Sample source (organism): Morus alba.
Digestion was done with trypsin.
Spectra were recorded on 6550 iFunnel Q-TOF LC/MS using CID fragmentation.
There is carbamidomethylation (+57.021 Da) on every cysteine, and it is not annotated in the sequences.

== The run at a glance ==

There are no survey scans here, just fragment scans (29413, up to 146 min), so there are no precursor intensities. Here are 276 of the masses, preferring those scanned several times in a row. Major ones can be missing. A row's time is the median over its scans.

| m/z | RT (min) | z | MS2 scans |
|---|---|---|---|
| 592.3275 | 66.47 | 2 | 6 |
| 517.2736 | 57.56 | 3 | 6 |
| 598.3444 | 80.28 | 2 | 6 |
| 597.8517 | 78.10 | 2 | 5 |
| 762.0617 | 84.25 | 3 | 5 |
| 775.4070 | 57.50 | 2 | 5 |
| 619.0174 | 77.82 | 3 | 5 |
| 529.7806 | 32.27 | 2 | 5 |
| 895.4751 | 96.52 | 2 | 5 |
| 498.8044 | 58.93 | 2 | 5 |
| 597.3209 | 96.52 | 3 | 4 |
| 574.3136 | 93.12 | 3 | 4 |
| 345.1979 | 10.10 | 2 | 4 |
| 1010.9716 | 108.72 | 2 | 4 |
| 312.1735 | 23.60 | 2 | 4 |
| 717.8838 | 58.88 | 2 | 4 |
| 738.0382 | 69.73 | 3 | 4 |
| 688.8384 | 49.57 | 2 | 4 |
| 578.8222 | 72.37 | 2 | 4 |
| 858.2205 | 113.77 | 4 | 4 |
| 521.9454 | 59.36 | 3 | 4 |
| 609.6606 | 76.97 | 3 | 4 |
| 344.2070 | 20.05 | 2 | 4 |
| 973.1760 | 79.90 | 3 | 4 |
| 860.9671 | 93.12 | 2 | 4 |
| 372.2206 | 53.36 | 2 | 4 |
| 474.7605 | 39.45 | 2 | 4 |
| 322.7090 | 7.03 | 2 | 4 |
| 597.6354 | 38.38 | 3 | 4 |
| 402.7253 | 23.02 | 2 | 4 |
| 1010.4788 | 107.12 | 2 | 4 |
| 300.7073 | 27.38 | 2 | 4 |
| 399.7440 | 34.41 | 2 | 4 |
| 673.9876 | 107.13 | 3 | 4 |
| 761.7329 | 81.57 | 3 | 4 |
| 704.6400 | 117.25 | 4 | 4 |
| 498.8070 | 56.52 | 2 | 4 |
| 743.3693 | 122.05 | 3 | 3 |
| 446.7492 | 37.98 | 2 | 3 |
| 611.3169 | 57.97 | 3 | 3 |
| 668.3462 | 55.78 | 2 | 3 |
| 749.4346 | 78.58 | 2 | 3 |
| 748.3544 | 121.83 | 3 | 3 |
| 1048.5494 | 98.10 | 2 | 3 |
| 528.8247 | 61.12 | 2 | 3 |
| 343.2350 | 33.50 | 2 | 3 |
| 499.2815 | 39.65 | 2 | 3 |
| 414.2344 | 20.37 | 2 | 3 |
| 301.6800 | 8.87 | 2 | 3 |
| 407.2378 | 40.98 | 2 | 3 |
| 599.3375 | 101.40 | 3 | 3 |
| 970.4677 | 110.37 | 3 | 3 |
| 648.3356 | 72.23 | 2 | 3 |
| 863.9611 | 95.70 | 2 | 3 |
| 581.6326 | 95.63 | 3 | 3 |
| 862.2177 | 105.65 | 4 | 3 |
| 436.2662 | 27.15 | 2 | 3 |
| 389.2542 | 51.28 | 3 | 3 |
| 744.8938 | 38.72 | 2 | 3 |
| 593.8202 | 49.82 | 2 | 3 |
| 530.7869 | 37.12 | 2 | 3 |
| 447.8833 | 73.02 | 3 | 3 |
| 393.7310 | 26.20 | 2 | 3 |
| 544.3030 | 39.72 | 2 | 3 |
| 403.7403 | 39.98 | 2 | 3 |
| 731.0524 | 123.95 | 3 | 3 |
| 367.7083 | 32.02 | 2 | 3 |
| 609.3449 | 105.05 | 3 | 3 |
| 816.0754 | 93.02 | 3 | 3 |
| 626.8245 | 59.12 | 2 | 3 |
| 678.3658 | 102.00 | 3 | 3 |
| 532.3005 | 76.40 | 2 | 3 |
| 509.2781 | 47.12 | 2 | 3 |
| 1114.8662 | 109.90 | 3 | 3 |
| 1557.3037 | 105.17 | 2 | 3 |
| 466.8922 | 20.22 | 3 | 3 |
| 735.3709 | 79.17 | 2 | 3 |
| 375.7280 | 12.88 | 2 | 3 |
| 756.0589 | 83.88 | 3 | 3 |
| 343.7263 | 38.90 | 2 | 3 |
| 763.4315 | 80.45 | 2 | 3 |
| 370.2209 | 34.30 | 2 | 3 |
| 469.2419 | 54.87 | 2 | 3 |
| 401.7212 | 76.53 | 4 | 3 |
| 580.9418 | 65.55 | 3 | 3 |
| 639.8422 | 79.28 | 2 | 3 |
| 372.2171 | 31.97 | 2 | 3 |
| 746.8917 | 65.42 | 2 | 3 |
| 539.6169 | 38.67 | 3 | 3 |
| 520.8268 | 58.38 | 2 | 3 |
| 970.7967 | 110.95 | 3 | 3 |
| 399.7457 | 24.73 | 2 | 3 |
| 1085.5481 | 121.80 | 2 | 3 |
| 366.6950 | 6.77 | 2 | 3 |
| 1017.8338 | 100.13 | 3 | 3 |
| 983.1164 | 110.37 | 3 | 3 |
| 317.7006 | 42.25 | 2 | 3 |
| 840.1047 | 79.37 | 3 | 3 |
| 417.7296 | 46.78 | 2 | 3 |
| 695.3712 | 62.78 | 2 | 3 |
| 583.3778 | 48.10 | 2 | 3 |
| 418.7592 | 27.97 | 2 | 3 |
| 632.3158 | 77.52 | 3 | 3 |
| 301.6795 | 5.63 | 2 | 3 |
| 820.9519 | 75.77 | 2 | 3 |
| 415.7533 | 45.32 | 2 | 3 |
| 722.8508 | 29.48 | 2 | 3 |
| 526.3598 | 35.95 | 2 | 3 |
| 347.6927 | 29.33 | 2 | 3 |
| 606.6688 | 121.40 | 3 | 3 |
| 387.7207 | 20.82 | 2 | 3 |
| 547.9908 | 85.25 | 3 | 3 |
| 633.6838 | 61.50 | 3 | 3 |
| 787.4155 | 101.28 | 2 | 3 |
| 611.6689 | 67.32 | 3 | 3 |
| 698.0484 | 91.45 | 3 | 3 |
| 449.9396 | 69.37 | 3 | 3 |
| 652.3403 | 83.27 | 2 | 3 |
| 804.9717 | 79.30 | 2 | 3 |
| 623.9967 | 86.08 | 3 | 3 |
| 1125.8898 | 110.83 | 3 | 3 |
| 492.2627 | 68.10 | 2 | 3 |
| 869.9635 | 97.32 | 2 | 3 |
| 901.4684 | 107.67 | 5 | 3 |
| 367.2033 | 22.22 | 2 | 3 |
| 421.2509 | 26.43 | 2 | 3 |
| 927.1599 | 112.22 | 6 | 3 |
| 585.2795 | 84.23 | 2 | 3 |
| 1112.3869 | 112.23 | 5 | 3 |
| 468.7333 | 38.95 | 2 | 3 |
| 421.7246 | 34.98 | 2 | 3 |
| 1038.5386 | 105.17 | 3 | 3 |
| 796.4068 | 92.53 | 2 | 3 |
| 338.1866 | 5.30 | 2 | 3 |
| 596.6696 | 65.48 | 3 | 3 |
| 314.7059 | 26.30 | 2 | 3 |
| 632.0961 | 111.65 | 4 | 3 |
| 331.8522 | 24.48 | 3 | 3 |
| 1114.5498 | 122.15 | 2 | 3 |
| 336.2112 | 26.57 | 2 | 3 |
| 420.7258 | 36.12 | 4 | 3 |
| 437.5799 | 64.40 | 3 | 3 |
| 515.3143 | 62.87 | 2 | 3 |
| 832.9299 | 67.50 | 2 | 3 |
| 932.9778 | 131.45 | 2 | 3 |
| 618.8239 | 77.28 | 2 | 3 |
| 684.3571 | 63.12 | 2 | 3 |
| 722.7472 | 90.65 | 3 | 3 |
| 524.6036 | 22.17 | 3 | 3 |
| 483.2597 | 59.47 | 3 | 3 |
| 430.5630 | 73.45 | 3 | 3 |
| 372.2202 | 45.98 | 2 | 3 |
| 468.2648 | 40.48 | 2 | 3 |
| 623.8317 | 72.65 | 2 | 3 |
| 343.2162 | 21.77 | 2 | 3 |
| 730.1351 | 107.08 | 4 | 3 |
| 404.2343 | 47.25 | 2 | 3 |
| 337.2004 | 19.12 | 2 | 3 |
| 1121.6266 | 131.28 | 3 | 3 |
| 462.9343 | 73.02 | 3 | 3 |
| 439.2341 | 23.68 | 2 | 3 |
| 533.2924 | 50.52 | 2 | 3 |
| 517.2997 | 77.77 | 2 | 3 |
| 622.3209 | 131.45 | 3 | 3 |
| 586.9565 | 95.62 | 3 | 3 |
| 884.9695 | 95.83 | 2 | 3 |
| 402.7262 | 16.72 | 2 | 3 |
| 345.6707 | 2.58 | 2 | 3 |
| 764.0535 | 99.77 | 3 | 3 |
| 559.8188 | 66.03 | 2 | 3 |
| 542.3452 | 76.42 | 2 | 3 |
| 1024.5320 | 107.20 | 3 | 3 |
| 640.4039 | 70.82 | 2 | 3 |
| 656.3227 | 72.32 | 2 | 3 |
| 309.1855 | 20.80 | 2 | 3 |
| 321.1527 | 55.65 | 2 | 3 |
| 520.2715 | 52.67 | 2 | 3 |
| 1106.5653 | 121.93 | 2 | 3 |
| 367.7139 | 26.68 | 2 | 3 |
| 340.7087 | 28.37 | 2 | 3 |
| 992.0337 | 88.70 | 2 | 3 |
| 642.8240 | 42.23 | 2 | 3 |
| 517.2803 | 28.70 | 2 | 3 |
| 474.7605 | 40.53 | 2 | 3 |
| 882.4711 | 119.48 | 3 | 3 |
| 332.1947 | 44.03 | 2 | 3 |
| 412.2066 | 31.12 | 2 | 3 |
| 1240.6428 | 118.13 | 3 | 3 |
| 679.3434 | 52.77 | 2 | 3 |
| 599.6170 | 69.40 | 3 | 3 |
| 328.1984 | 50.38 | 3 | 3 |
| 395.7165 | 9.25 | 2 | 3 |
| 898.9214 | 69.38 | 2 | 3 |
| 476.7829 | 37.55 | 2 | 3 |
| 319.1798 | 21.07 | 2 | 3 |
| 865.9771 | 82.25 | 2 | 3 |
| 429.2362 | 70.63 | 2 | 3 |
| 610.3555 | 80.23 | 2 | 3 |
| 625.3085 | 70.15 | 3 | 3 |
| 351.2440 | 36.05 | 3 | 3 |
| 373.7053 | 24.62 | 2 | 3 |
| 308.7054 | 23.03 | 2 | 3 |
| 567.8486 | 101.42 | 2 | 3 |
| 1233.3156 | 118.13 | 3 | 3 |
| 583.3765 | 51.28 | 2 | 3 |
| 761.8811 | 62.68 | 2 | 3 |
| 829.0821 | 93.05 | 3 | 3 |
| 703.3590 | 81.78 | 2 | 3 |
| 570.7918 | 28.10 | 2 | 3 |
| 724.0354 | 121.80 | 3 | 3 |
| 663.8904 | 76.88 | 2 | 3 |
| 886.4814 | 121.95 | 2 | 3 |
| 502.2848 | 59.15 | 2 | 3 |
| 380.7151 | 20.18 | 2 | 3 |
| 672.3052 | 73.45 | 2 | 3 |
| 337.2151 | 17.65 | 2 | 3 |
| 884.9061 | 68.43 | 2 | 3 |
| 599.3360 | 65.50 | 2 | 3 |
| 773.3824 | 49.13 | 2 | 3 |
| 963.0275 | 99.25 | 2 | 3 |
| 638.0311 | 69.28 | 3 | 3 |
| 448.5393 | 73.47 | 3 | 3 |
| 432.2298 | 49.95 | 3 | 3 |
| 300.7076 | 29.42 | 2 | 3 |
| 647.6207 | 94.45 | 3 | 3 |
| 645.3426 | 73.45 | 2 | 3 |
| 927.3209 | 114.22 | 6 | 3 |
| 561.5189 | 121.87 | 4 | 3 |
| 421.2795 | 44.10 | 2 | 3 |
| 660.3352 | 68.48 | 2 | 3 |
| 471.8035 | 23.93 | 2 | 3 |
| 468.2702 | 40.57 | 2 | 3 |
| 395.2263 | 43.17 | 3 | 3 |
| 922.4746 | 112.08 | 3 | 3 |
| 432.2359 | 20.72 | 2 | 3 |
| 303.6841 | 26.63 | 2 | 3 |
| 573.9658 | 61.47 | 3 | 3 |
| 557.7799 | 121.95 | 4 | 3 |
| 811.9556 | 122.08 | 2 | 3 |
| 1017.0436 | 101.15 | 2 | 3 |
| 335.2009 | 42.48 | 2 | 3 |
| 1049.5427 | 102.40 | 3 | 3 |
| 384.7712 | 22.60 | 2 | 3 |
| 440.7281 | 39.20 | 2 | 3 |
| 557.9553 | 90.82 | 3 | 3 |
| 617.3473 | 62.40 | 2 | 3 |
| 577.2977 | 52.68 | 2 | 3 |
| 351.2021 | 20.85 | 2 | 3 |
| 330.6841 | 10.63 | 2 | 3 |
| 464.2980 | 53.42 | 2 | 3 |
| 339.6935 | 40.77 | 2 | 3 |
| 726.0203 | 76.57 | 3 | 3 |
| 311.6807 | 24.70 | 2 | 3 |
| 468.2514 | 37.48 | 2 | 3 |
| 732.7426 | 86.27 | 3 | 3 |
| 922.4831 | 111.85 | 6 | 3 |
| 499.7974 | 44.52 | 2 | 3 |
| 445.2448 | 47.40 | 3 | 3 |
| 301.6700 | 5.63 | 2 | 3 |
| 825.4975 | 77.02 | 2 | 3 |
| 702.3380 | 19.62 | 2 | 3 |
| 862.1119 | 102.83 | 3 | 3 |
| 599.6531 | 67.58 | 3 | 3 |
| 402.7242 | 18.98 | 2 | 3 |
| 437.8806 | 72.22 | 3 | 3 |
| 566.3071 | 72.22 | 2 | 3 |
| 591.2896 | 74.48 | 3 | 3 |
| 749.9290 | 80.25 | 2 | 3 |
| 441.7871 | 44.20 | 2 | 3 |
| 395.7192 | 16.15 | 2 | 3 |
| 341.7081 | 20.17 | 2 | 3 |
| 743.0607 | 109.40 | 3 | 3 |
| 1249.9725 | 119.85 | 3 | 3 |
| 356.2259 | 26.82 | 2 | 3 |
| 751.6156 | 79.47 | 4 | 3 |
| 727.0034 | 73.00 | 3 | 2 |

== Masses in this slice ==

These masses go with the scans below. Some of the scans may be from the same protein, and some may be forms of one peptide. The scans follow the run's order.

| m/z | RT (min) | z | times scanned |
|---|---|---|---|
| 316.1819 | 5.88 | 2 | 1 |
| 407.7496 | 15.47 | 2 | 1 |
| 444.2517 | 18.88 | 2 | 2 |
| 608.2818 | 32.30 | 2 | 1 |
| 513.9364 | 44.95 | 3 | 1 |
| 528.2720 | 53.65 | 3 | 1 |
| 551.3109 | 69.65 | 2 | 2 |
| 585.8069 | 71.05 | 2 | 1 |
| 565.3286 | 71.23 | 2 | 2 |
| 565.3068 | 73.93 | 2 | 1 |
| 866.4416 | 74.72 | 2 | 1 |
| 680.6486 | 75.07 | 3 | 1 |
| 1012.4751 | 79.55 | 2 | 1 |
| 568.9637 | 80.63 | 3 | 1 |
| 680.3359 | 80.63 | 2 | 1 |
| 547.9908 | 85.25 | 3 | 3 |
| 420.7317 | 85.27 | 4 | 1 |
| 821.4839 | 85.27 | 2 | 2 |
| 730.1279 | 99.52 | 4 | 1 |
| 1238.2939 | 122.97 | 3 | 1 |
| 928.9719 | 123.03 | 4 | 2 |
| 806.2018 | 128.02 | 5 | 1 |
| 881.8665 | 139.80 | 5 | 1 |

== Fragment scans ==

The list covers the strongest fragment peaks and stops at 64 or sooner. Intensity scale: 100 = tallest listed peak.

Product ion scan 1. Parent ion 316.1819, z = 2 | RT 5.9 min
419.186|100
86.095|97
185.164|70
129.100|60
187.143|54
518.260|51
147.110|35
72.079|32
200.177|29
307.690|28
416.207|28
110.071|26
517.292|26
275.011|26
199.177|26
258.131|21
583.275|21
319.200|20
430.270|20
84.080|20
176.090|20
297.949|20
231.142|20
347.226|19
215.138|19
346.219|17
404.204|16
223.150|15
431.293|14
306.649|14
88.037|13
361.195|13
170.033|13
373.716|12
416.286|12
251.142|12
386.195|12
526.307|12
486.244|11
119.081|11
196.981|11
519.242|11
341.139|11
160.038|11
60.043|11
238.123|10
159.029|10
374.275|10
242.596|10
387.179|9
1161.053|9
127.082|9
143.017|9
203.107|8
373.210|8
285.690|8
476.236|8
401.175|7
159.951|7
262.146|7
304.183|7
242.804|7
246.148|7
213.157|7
Matched peaks: none
Peptide: not identified

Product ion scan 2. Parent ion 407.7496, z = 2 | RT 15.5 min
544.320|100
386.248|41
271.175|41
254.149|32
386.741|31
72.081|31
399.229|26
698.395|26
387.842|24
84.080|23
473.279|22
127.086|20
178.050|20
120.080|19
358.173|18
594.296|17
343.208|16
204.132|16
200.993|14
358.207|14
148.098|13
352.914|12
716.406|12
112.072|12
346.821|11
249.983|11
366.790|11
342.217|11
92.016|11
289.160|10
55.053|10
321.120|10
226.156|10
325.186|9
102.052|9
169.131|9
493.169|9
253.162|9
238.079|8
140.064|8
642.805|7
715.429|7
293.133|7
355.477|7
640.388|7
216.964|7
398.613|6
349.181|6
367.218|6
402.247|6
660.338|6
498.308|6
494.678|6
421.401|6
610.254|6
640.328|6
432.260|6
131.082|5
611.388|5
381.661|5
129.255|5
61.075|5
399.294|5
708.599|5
Matched peaks: y(2) +NR (289.160) | y(3) +L (402.247) | y(4) +A (473.279) | b(3) +KVN (342.217) | b(6) +ALN (640.388) | b(3)-NH3 (325.186) | prec-NH3^2 (399.229) | imm V (72.081) | imm K-NH3 (84.080)
Peptide: KVNALNR (prob. 65%) / VKNALNR (prob. 25%) / none of these (prob. 10%)
The peaks leave doubt about the order of one residue pair.
Protein: DUF632 domain-containing protein (L484_026183, W9REC6, Morus notabilis), if the peptide is right

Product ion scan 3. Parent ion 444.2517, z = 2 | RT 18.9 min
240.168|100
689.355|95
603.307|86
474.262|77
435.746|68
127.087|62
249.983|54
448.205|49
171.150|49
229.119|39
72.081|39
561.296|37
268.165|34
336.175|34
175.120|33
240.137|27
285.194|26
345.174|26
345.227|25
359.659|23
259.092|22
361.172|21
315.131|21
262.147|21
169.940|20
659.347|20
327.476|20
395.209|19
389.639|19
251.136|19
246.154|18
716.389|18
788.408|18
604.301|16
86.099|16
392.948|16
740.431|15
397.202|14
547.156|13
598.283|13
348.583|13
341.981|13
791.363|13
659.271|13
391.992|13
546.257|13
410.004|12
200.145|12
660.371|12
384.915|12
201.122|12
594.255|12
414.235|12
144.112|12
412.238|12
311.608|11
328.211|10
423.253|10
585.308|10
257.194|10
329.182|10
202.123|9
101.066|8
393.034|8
Matched peaks: y(1) +R (175.120) | y(3) +AV (345.227) | y(4) +E (474.262) | y(5) +E (603.307) | y(6) +L (716.389) | b(2) +K(carb)L (285.194) | b(3) +E (414.235) | y(5)-H2O (585.308) | b(2)-NH3 (268.165) | b(3)-NH3 (397.202) | a(1) (144.112) | a(2) (257.194) | prec-NH3^2 (435.746) | imm V (72.081) | imm L/I (86.099)
Peptide: K(carb)LEEAVR (prob. 90%)
Protein: Elongation factor 1-beta 1 (L484_022530, W9R533, Morus notabilis)

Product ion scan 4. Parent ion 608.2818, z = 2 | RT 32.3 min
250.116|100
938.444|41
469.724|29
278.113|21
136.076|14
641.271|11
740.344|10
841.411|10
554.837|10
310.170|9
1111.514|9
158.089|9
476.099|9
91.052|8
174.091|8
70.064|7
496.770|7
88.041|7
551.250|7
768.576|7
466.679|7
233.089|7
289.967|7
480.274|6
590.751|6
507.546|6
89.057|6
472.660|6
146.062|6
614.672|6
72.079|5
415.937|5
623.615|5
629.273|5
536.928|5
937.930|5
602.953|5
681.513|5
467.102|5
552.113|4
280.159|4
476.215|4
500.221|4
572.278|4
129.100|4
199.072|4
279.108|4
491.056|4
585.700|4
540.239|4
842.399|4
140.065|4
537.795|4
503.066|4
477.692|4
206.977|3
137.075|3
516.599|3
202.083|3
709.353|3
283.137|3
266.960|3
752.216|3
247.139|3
Matched peaks: y(5) (641.271) | y(6) +V (740.344) | y(7) +T (841.411) | y(8) +P (938.444) | y(8)^2 (469.724) | y(9)^2 +Y (551.250) | b(2) +NY (278.113) | b(4) +PT (476.215) | y(1)-H2O (129.100) | a(2) (250.116) | internal-PTVSED (629.273) | imm P (70.064) | imm V (72.079) | imm Y (136.076)
Peptide: NYPTVSEDYK (prob. 99%)
Protein: L-ascorbate peroxidase (APX, A0A2P1EDR3, Morus alba)

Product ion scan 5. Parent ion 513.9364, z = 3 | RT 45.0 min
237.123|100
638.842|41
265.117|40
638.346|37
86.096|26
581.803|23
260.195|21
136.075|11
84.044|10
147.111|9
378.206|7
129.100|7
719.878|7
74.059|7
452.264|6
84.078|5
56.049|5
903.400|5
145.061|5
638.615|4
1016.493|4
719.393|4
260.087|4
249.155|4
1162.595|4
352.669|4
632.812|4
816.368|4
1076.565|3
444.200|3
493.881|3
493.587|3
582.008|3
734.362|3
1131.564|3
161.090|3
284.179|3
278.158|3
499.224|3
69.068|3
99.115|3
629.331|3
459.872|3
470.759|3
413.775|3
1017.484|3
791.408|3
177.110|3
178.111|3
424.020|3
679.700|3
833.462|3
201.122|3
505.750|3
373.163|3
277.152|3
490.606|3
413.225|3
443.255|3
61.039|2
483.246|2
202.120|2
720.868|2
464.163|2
Matched peaks: y(1) +K (147.111) | y(1)^2 (74.059) | y(2) +I (260.195) | y(6) (719.393) | y(8)^2 +AL (452.264) | y(11) +SGD (1162.595) | y(11)^2 (581.803) | y(12)^2 +I (638.346) | y(13)^2 +Y (719.878) | b(2) +TY (265.117) | b(3) +I (378.206) | y(8)-H2O^2 (443.255) | y(12)-H2O^2 (629.331) | a(2) (237.123) | internal-SG (145.061) | internal-IS (201.122) | internal-SGD (260.087) | internal-YI (277.152) | imm L/I (86.096) | imm Y (136.075) | y(12)^2 iso1 (638.842)
Peptide: TYISGDALTKDDIK (prob. 99%)
Protein: Elongation factor 1-beta 1 (L484_022530, W9R533, Morus notabilis)

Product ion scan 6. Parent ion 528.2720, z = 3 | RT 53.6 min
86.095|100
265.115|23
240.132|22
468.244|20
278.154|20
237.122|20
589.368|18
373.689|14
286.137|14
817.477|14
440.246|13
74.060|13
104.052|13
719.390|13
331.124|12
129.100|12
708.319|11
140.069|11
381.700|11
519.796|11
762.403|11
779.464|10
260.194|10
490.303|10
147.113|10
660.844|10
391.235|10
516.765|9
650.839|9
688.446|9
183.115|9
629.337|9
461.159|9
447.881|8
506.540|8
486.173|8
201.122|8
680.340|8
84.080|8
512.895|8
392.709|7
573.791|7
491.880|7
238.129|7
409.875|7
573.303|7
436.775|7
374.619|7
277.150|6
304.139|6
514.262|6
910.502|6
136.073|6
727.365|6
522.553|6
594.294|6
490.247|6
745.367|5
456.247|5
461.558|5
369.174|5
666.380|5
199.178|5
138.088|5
Matched peaks: y(1) +K (147.113) | y(1)^2 (74.060) | y(2) +I (260.194) | y(4) +DD (490.247) | y(6) +TK(carb) (762.403) | y(6)^2 (381.700) | b(2) +TY (265.115) | b(7) (708.319) | y(1)-H2O (129.100) | y(6)-NH3 (745.367) | y(11)-H2O^2 (594.294) | y(12)-H2O^2 (650.839) | a(2) (237.122) | internal-SGDA (331.124) | imm K-NH3 (84.080) | imm L/I (86.095) | imm Y (136.073)
Peptide: TYISGDALTK(carb)DDIK (prob. 40%) / none of these (prob. 60%)
Protein: Elongation factor 1-beta 1 (L484_022530, W9R533, Morus notabilis), if the peptide is right

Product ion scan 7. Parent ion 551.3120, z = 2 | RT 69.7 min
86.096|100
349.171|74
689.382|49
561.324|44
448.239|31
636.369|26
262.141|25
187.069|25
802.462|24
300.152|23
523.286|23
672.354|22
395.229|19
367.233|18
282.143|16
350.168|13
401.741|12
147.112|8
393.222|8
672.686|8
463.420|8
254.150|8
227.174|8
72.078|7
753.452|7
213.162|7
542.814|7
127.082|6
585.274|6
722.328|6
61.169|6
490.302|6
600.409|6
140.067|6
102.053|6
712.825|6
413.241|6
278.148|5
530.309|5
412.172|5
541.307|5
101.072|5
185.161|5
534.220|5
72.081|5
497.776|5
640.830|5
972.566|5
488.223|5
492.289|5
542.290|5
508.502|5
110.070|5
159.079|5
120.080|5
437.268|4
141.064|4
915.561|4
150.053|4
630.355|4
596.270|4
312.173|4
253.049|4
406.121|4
Matched peaks: y(1) +K (147.112) | y(2) +D (262.141) | y(3) +S (349.171) | y(4) +V (448.239) | y(5) +L (561.324) | y(6) +Q (689.382) | y(7) +L (802.462) | y(7)^2 (401.741) | y(8) +L (915.561) | y(9) +G (972.566) | b(2) +EG (187.069) | b(3) +L (300.152) | b(4) +L (413.241) | b(5) +Q (541.307) | b(7) +LV (753.452) | y(6)-NH3 (672.354) | y(7)-NH3^2 (393.222) | b(3)-H2O (282.143) | b(4)-H2O (395.229) | b(5)-H2O (523.286) | b(6)-H2O (636.369) | a(2) (159.079) | internal-LL (227.174) | imm V (72.081) | imm L/I (86.096) | imm Q (101.072)
Peptide: EGLLQLVSDK (prob. 99%)
Protein: L-ascorbate peroxidase (APX, A0A2P1EDR3, Morus alba)

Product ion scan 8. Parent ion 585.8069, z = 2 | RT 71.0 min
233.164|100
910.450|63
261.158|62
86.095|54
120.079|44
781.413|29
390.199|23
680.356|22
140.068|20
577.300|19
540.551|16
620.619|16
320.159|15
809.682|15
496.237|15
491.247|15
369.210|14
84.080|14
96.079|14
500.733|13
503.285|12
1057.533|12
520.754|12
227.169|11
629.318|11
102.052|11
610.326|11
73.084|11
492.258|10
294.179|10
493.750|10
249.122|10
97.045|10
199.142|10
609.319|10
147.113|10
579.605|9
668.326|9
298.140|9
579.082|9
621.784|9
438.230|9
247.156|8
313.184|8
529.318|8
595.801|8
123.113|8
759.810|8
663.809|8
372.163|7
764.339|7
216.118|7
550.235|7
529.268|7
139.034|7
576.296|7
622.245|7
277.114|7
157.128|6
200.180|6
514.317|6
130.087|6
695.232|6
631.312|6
Matched peaks: y(1) +K (147.113) | y(2) +F (294.179) | y(4) +SD (496.237) | y(5) +L (609.319) | y(6) +A (680.356) | y(7) +T (781.413) | y(8) +E (910.450) | y(9)^2 +F (529.268) | b(2) +LF (261.158) | b(3) +E (390.199) | b(4) +T (491.247) | y(1)-NH3 (130.087) | y(9)-NH3^2 (520.754) | a(2) (233.164) | internal-FE-CO (249.122) | internal-FE (277.114) | imm K-NH3 (84.080) | imm L/I (86.095) | imm F (120.079)
Peptide: LFETALSDFK (prob. 99%)
Protein: 26S proteasome non-ATPase regulatory subunit 11 (L484_020511, W9SB87, Morus notabilis)

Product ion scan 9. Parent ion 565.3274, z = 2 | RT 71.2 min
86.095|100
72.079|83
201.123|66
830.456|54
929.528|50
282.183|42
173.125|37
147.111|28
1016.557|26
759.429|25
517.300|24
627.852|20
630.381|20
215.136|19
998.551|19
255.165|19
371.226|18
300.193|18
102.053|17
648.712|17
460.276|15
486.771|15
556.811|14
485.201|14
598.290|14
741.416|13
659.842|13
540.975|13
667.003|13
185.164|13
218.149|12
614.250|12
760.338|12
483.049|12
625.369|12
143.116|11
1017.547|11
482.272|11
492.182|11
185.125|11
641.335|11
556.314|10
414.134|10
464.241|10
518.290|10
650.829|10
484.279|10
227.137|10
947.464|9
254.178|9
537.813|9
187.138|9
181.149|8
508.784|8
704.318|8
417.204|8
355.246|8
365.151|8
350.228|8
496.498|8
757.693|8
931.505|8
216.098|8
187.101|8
Matched peaks: y(1) +K (147.111) | y(4) +EAL (460.276) | y(5) +G (517.300) | y(6) +L (630.381) | y(7) +E (759.429) | y(8) +A (830.456) | y(9) +V (929.528) | y(10) +S (1016.557) | y(10)^2 (508.784) | b(2) +IS (201.123) | b(3) +V (300.193) | b(4) +A (371.226) | y(7)-H2O (741.416) | y(10)-H2O (998.551) | b(3)-H2O (282.183) | a(2) (173.125) | prec-H2O^2 (556.314) | prec-NH3^2 (556.811) | imm V (72.079) | imm L/I (86.095)
Peptide: ISVAELGEALK (prob. 99%)
Protein: Putative calcium-binding protein CML27 (L484_017382, W9R519, Morus notabilis)

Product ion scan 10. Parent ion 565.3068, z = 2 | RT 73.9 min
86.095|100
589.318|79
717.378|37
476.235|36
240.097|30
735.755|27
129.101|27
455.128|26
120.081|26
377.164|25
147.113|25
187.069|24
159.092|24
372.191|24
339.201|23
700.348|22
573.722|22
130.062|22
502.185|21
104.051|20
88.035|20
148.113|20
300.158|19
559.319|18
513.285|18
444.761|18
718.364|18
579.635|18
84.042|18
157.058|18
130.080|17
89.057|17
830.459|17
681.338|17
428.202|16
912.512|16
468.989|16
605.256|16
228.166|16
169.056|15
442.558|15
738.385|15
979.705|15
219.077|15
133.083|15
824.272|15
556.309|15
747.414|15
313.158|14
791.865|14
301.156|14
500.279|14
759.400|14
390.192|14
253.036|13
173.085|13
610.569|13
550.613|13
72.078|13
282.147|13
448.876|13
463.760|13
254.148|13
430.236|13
Relative to scan 7, this peptide measures about 27.99 Da heavier. Shared peaks include that scan's b(2), b(3) and y(1). Moved by the same mass: scan 7's y(3) to 377.164, y(4) to 476.235, y(5) to 589.318, y(6) to 717.378, y(7) to 830.459.
Matched peaks: y(1) +K (147.113) | y(3) +S(fo)D (377.164) | y(4) +V (476.235) | y(5) +L (589.318) | y(6) +Q (717.378) | y(7) +L (830.459) | b(2) +EG (187.069) | b(3) +L (300.158) | y(1)-H2O (129.101) | y(6)-NH3 (700.348) | y(8)-NH3^2 (463.760) | b(3)-H2O (282.147) | prec-H2O^2 (556.309) | imm V (72.078) | imm L/I (86.095)
Peptide: EGLLQLVS(fo)DK (prob. 90%)
Protein: L-ascorbate peroxidase (APX, A0A2P1EDR3, Morus alba)

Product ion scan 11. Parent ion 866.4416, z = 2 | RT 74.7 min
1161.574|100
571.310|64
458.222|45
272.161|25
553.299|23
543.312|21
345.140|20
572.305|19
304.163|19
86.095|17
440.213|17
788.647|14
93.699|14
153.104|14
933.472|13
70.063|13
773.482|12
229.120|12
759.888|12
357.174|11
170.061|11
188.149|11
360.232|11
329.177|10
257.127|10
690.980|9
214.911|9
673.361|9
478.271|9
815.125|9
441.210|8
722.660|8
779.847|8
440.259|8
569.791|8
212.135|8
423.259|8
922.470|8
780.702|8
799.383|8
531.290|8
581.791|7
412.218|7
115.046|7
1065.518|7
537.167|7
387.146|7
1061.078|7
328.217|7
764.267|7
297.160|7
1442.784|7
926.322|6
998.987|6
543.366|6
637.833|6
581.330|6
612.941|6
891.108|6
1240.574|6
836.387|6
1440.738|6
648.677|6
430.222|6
Matched peaks: y(2) +ER (304.163) | y(4) +NL (531.290) | y(6) +AA (673.361) | y(8) +PY (933.472) | y(10) +PM (1161.574) | y(11)^2 +I (637.833) | b(3) +ITG (272.161) | b(5) +AD (458.222) | b(6) +I (571.310) | b(5)-H2O (440.213) | b(6)-H2O (553.299) | a(6) (543.312) | internal-DI (229.120) | internal-TGAD (345.140) | internal-NLE (357.174) | imm P (70.063) | imm L/I (86.095)
Peptide: ITGADIPMPYAANLER (prob. 90%)
Protein: Pyruvate dehydrogenase E1 component subunit beta (L484_017497, W9QLJ3, Morus notabilis)

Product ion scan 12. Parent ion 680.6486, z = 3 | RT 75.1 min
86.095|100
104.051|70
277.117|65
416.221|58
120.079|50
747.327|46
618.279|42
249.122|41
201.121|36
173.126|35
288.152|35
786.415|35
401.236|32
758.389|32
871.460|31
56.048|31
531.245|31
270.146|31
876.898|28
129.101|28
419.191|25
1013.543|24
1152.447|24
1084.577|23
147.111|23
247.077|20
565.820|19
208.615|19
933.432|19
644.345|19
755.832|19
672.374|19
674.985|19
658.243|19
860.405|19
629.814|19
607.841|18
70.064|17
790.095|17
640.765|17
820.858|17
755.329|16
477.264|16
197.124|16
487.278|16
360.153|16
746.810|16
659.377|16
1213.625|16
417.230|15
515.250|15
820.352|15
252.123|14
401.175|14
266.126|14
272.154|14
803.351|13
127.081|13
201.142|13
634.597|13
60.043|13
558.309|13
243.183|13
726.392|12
Matched peaks: y(1) +K (147.111) | y(9) (1152.447) | y(10)^2 +K (640.765) | y(13)^2 +MDI (820.352) | y(14)^2 +L (876.898) | y(15)^2 +I (933.432) | b(3) +SSI (288.152) | b(4) +L (401.236) | y(1)-H2O (129.101) | y(2)-NH3 (277.117) | b(3)-H2O (270.146) | b(8)-NH3 (871.460) | a(1) (60.043) | prec-NH3^3 (674.985) | internal-LMD (360.153) | imm P (70.064) | imm L/I (86.095) | imm M (104.051) | y(13)^2 iso1 (820.858)
Peptide: SSILMDIKPWDDETDM(ox)K (prob. 90%)
Protein: Elongation factor 1-beta 1 (L484_022530, W9R533, Morus notabilis)

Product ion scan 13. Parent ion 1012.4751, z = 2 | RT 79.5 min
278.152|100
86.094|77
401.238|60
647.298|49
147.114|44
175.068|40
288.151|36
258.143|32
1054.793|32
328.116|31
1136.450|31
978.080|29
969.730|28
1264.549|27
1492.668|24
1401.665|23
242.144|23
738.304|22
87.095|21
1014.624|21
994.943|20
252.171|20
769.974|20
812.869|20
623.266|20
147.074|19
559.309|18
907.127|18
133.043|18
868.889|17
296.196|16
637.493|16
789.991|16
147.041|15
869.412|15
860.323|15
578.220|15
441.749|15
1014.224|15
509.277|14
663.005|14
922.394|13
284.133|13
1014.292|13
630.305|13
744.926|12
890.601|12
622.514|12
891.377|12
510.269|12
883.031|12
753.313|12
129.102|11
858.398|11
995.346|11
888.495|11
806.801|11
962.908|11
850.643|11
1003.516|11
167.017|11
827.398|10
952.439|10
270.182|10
Compared with scan 12, this peptide measures about 15.99 Da lighter. Shared peaks include that scan's b(3), b(4) and y(1). Shifted by that mass, divided by the ion's charge: scan 12's y(9) to 1136.450, y(14)^2 to 868.889.
Matched peaks: y(1) +K (147.114) | y(2) +M (278.152) | y(5) +ETD (623.266) | y(6) +D (738.304) | y(9) +PWD (1136.450) | y(10) +K (1264.549) | y(12) +DI (1492.668) | y(14)^2 +LM (868.889) | b(2) +SS (175.068) | b(3) +I (288.151) | b(4) +L (401.238) | b(6) +MD (647.298) | b(8) +IK (888.495) | b(12) (1401.665) | y(1)-H2O (129.102) | a(2) (147.074) | imm L/I (86.094)
Peptide: SSILMDIKPWDDETDMK (prob. 99%)
Protein: Elongation factor 1-beta 1 (L484_022530, W9R533, Morus notabilis)

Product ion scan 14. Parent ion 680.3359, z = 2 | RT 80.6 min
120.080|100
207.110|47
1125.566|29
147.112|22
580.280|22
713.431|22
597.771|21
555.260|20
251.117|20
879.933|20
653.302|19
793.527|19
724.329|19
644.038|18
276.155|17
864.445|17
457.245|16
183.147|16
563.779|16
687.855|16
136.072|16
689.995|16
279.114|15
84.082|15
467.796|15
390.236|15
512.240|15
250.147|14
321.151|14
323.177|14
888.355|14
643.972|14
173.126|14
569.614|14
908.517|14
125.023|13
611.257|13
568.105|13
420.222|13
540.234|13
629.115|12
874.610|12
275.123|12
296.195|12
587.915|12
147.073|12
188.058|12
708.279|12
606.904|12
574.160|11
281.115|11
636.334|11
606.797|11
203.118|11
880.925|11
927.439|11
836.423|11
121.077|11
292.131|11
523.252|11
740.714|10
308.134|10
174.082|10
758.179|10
Matched peaks: y(1) +K (147.112) | y(2) +E (276.155) | y(5) +NVF (636.334) | y(7) +DI (864.445) | y(10) +GGF (1125.566) | y(11)^2 +S (606.797) | b(3) +FSG (292.131) | b(7) (724.329) | a(2) (207.110) | imm K-NH3 (84.082) | imm F (120.080)
Peptide: FSGGFDINVFEK (prob. 99%)
Protein: Peroxisomal fatty acid beta-oxidation multifunctional protein AIM1 (L484_001213, W9RPA6, Morus notabilis)

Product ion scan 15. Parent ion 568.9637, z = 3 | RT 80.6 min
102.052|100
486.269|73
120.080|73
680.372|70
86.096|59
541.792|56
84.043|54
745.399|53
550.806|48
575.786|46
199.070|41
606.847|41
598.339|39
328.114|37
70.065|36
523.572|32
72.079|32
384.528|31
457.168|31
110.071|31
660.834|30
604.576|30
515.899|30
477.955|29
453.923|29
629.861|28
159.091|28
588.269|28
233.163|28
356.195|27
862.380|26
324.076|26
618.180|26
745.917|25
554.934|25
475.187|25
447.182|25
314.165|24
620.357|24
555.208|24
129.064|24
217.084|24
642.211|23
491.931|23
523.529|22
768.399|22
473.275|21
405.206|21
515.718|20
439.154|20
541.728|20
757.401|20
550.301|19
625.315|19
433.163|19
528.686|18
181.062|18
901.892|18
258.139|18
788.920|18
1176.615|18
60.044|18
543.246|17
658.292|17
Matched peaks: y(4) (473.275) | y(5) +F (620.357) | y(6) +H (757.401) | y(8)^2 +TL (486.269) | y(9)^2 +Q (550.301) | y(10)^2 +L (606.847) | y(11)^2 +F (680.372) | b(2) +ES (217.084) | y(9)-NH3^2 (541.792) | y(10)-NH3^2 (598.339) | b(2)-H2O (199.070) | b(3)-H2O (328.114) | b(4)-H2O (475.187) | b(5)-H2O (588.269) | a(1) (102.052) | imm S (60.044) | imm E-H2O (84.043) | imm L/I (86.096) | imm H (110.071) | imm F (120.080)
Peptide: ESEFLQTLHFNALR (prob. 99%)
Protein: sulfate adenylyltransferase (L484_013341, W9RXT4, Morus notabilis)

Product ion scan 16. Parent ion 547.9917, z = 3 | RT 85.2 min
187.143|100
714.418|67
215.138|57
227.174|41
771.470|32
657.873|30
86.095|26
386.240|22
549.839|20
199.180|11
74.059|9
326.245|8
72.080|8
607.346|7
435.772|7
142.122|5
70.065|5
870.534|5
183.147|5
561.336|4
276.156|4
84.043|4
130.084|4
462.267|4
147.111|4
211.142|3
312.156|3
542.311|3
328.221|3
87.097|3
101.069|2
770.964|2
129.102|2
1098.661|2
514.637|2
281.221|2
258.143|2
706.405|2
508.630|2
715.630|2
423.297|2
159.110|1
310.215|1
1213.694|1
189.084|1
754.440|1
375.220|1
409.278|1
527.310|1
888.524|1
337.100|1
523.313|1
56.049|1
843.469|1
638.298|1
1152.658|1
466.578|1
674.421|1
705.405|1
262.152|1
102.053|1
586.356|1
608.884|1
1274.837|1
Matched peaks: y(1) +K (147.111) | y(1)^2 (74.059) | y(2) +E (276.156) | y(3) +V (375.220) | y(7) (888.524) | y(9) +PI (1098.661) | y(9)^2 (549.839) | y(10) +D (1213.694) | y(10)^2 (607.346) | y(11)^2 +T (657.873) | y(12)^2 +L (714.418) | y(13)^2 +L (770.964) | b(2) +TL (215.138) | b(3) +L (328.221) | b(7) (754.440) | y(1)-H2O (129.102) | y(1)-NH3 (130.084) | y(2)-H2O (258.143) | y(7)-H2O (870.534) | y(7)-H2O^2 (435.772) | y(12)-H2O^2 (705.405) | b(3)-H2O (310.215) | a(2) (187.143) | prec-NH3^3 (542.311) | internal-PI-CO (183.147) | internal-PI (211.142) | imm P (70.065) | imm V (72.080) | imm E-H2O (84.043) | imm L/I (86.095) | imm E (102.053)
Peptide: TLLTDPIFRPLVEK (prob. 99%)
Protein: L-ascorbate peroxidase (APX, A0A2P1EDR3, Morus alba)
Probably mixed in: LLVPLVSSLR/2 at m/z 548.86, with b(2) (227.174) | b(3) (326.245) | b(4) (423.297) | y(4) (462.267) | y(5) (561.336) | y(6) (674.421) | y(7) (771.470)

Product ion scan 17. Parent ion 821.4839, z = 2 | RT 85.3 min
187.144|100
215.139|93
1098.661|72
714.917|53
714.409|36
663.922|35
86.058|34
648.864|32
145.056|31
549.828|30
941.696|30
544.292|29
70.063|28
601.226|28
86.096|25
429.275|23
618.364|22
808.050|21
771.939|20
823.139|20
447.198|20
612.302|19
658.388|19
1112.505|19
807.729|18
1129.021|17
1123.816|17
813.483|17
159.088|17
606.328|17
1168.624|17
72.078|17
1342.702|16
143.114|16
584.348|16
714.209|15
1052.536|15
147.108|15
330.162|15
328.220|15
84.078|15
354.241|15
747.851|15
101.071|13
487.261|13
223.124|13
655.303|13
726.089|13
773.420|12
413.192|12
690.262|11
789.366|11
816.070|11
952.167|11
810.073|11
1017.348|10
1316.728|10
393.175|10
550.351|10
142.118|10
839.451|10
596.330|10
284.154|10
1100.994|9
Same neutral mass as scan 16, at another charge and at about the same time. Recurring here: that scan's b(2), b(3), y(9), y(9)^2 and y(12)^2.
Matched peaks: y(9) (1098.661) | y(9)^2 (549.828) | y(12)^2 +LTD (714.409) | b(2) +TL (215.139) | b(3) +L (328.220) | b(4) +T (429.275) | b(5) +D (544.292) | y(11)-H2O^2 (648.864) | a(2) (187.144) | internal-LTD (330.162) | imm P (70.063) | imm V (72.078) | imm L/I (86.096) | y(12)^2 iso1 (714.917)
Peptide: TLLTDPIFRPLVEK (prob. 90%)
Protein: L-ascorbate peroxidase (APX, A0A2P1EDR3, Morus alba)

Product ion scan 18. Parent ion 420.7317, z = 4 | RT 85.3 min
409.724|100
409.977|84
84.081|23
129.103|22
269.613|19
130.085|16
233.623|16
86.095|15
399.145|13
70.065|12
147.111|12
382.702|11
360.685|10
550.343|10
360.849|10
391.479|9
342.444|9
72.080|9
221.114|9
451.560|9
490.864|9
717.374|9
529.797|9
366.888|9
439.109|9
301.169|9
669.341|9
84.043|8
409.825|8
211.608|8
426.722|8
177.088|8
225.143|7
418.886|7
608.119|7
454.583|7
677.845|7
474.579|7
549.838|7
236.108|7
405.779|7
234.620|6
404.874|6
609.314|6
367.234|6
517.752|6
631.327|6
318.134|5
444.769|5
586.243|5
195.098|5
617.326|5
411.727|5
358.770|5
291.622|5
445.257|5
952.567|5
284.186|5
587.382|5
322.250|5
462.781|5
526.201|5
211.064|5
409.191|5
Matched peaks: none
Peptide: no peptide assigned

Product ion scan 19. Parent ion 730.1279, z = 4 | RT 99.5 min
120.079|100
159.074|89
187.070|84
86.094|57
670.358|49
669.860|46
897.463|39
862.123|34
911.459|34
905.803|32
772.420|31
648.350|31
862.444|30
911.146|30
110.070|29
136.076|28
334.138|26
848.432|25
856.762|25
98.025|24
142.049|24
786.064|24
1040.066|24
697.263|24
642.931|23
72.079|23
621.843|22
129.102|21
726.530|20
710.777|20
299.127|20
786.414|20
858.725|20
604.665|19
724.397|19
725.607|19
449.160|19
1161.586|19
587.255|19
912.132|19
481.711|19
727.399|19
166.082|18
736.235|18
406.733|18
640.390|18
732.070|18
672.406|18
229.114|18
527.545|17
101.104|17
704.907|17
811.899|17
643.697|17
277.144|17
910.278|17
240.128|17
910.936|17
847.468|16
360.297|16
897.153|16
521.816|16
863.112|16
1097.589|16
Matched peaks: none
Peptide: not identified

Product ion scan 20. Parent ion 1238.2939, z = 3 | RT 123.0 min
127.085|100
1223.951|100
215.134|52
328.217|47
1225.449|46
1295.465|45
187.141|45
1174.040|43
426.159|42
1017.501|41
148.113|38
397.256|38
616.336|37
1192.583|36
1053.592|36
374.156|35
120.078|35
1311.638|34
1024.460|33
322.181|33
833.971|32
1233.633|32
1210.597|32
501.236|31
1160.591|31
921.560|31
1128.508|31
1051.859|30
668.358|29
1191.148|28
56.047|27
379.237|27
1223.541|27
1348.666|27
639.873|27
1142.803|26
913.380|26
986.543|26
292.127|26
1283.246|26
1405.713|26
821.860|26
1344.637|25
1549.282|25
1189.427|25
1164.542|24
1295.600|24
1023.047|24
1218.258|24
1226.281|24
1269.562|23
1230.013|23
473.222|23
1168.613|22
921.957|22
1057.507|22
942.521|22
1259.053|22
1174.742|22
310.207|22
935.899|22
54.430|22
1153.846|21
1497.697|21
Matched peaks: y(3) +HLK (397.256) | y(9) (1017.501) | y(11) +FF (1311.638) | y(13) +DA (1497.697) | y(20)^2 (1174.040) | y(21)^2 +V (1223.541) | b(3) +TLL (328.217) | b(14)^2 (833.971) | b(17)^2 +YAA (986.543) | b(23)^2 (1348.666) | b(3)-H2O (310.207) | b(16)-NH3^2 (942.521) | a(2) (187.141) | imm F (120.078)
Peptide: TLLTDPIFRPLVEK(carb)YAADEDAFFADYAEAHLK (prob. 35%) / none of these (prob. 65%)
Protein: L-ascorbate peroxidase (APX, A0A2P1EDR3, Morus alba), if the peptide is right

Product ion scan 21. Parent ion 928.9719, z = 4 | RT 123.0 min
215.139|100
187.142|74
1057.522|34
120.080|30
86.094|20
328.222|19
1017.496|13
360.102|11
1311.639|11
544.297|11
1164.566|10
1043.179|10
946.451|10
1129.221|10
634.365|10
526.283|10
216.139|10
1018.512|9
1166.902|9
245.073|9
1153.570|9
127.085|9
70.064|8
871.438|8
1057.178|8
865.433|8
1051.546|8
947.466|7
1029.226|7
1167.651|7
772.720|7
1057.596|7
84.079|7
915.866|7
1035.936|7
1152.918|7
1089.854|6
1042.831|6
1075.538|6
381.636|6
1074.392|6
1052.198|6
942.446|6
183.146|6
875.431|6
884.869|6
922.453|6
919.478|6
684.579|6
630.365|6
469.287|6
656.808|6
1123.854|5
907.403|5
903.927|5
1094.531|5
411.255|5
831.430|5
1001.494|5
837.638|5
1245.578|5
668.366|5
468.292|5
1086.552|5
Matched peaks: y(4) (468.292) | y(6) +AE (668.366) | y(7) +Y (831.430) | y(8) +D (946.451) | y(9) +A (1017.496) | y(10) +F (1164.566) | y(11) +F (1311.639) | y(27)^3 (1057.178) | y(29)^3 +TD (1129.221) | y(30)^3 +L (1166.902) | y(30)^4 (875.431) | b(2) +TL (215.139) | b(3) +L (328.222) | b(5) +TD (544.297) | b(9) (1057.596) | b(11)^2 +PL (634.365) | b(4)-H2O (411.255) | b(5)-H2O (526.283) | a(2) (187.142) | internal-DED (360.102) | imm P (70.064) | imm K-NH3 (84.079) | imm L/I (86.094) | imm F (120.080)
Peptide: TLLTDPIFRPLVEK(carb)YAADEDAFFADYAEAHLK (prob. 35%) / none of these (prob. 65%)
Protein: L-ascorbate peroxidase (APX, A0A2P1EDR3, Morus alba), if the peptide is right

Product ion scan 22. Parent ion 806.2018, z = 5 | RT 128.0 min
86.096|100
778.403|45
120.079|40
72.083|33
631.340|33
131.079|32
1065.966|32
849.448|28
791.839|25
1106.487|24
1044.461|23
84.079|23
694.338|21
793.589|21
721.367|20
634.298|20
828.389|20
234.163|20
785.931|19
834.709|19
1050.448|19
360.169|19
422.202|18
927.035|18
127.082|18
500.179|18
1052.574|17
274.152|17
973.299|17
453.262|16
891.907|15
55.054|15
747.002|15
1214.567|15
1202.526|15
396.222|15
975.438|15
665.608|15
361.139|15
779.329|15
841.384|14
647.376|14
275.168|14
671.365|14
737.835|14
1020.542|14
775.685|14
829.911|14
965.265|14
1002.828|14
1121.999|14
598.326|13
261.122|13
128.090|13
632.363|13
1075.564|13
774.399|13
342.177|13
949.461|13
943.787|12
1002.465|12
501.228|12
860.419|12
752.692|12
Matched peaks: none
Peptide: unknown

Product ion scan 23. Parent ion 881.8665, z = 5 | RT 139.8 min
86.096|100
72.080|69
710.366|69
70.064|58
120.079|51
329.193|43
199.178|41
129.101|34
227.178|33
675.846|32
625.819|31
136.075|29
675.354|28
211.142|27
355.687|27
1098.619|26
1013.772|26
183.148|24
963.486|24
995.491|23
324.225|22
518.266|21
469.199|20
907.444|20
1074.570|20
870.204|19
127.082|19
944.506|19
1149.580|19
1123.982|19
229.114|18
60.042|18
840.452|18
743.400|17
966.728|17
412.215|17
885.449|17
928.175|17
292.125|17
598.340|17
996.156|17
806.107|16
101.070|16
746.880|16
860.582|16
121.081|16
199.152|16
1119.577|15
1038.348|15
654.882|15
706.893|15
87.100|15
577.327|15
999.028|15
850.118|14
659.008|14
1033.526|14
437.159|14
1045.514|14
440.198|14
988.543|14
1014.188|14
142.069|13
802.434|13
Matched peaks: y(3) +PGR (329.193) | y(6) +PFH (710.366) | y(6)^2 (355.687) | y(9)^2 +PEV (518.266) | y(11) +GG (1149.580) | y(12)^2 +T (625.819) | y(13)^2 +V (675.354) | y(17)^2 (885.449) | y(19)^2 +GV (963.486) | y(20)^2 +A (999.028) | y(22)^2 +QL (1119.577) | y(24)^3 +FY (850.118) | y(28)^3 (995.491) | b(2) +LL (227.178) | b(9) (1098.619) | b(10)^2 +P (598.340) | b(11)^2 +I (654.882) | a(2) (199.178) | imm P (70.064) | imm V (72.080) | imm L/I (86.096) | imm Q (101.070) | imm F (120.079) | imm Y (136.075) | imm L/I iso1 (87.100)
Peptide: LLEPIKEQFPIISYADFYQLAGVVAVEVTGGPEVPFHPGR plus a sodium ion in place of a proton (+21.982 Da), site not determined (prob. 40%) / none of these (prob. 60%)
Protein: L-ascorbate peroxidase (APX, A0A2P1EDR3, Morus alba), if the peptide is right

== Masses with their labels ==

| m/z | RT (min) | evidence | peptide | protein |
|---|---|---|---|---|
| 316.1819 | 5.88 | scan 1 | unknown | - |
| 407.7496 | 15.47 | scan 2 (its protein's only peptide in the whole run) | KVNALNR (uncertain) | DUF632 domain-containing protein (W9REC6), if the peptide is right (rests on one peptide) |
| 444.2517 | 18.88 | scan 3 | K(carb)LEEAVR | Elongation factor 1-beta 1 (W9R533) |
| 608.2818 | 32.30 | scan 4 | NYPTVSEDYK | APX |
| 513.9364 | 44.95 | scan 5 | TYISGDALTKDDIK | Elongation factor 1-beta 1 (W9R533) |
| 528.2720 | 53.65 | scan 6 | TYISGDALTK(carb)DDIK (only a guess) | Elongation factor 1-beta 1 (W9R533), if the peptide is right |
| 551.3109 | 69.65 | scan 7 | EGLLQLVSDK | APX |
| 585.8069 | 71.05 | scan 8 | LFETALSDFK | 26S proteasome non-ATPase regulatory subunit 11 (W9SB87) |
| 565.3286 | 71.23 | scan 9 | ISVAELGEALK | Putative calcium-binding protein CML27 (W9R519) |
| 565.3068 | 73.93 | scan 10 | EGLLQLVS(fo)DK | APX |
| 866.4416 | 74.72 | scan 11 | ITGADIPMPYAANLER | Pyruvate dehydrogenase E1 component subunit beta (W9QLJ3) |
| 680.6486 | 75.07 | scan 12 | SSILMDIKPWDDETDM(ox)K | Elongation factor 1-beta 1 (W9R533) |
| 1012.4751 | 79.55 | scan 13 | SSILMDIKPWDDETDMK | Elongation factor 1-beta 1 (W9R533) |
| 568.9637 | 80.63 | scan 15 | ESEFLQTLHFNALR | sulfate adenylyltransferase (W9RXT4) |
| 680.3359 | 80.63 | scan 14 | FSGGFDINVFEK | Peroxisomal fatty acid beta-oxidation multifunctional protein AIM1 (W9RPA6) |
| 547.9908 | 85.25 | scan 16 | TLLTDPIFRPLVEK | APX |
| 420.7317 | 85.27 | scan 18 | unknown | - |
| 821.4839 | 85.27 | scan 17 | TLLTDPIFRPLVEK | APX |
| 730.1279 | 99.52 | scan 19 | unknown | - |
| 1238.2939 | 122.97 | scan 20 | TLLTDPIFRPLVEK(carb)YAADEDAFFADYAEAHLK (only a guess) | APX, if the peptide is right |
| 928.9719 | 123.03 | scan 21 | TLLTDPIFRPLVEK(carb)YAADEDAFFADYAEAHLK (only a guess) | APX, if the peptide is right |
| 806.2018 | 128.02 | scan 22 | unknown | - |
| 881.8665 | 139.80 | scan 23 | LLEPIKEQFPIISYADFYQLAGVVAVEVTGGPEVPFHPGR, carrying a sodium ion in place of a proton (+21.982 Da) at an undetermined site (only a guess) | APX, if the peptide is right |

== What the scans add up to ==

- Scans 3, 5, 12 and 13: 3 peptides of Elongation factor 1-beta 1 (L484_022530, W9R533, Morus notabilis). These scans cover residues 25-38 and 134-157 of its 222 residues. Scan 6 may belong here too.
- Scans 4, 7, 10, 16 and 17: 3 peptides of L-ascorbate peroxidase (APX, A0A2P1EDR3, Morus alba). These scans cover residues 4-13 and 199-222 of its 249 residues. Scans 20, 21 and 23 may belong here too.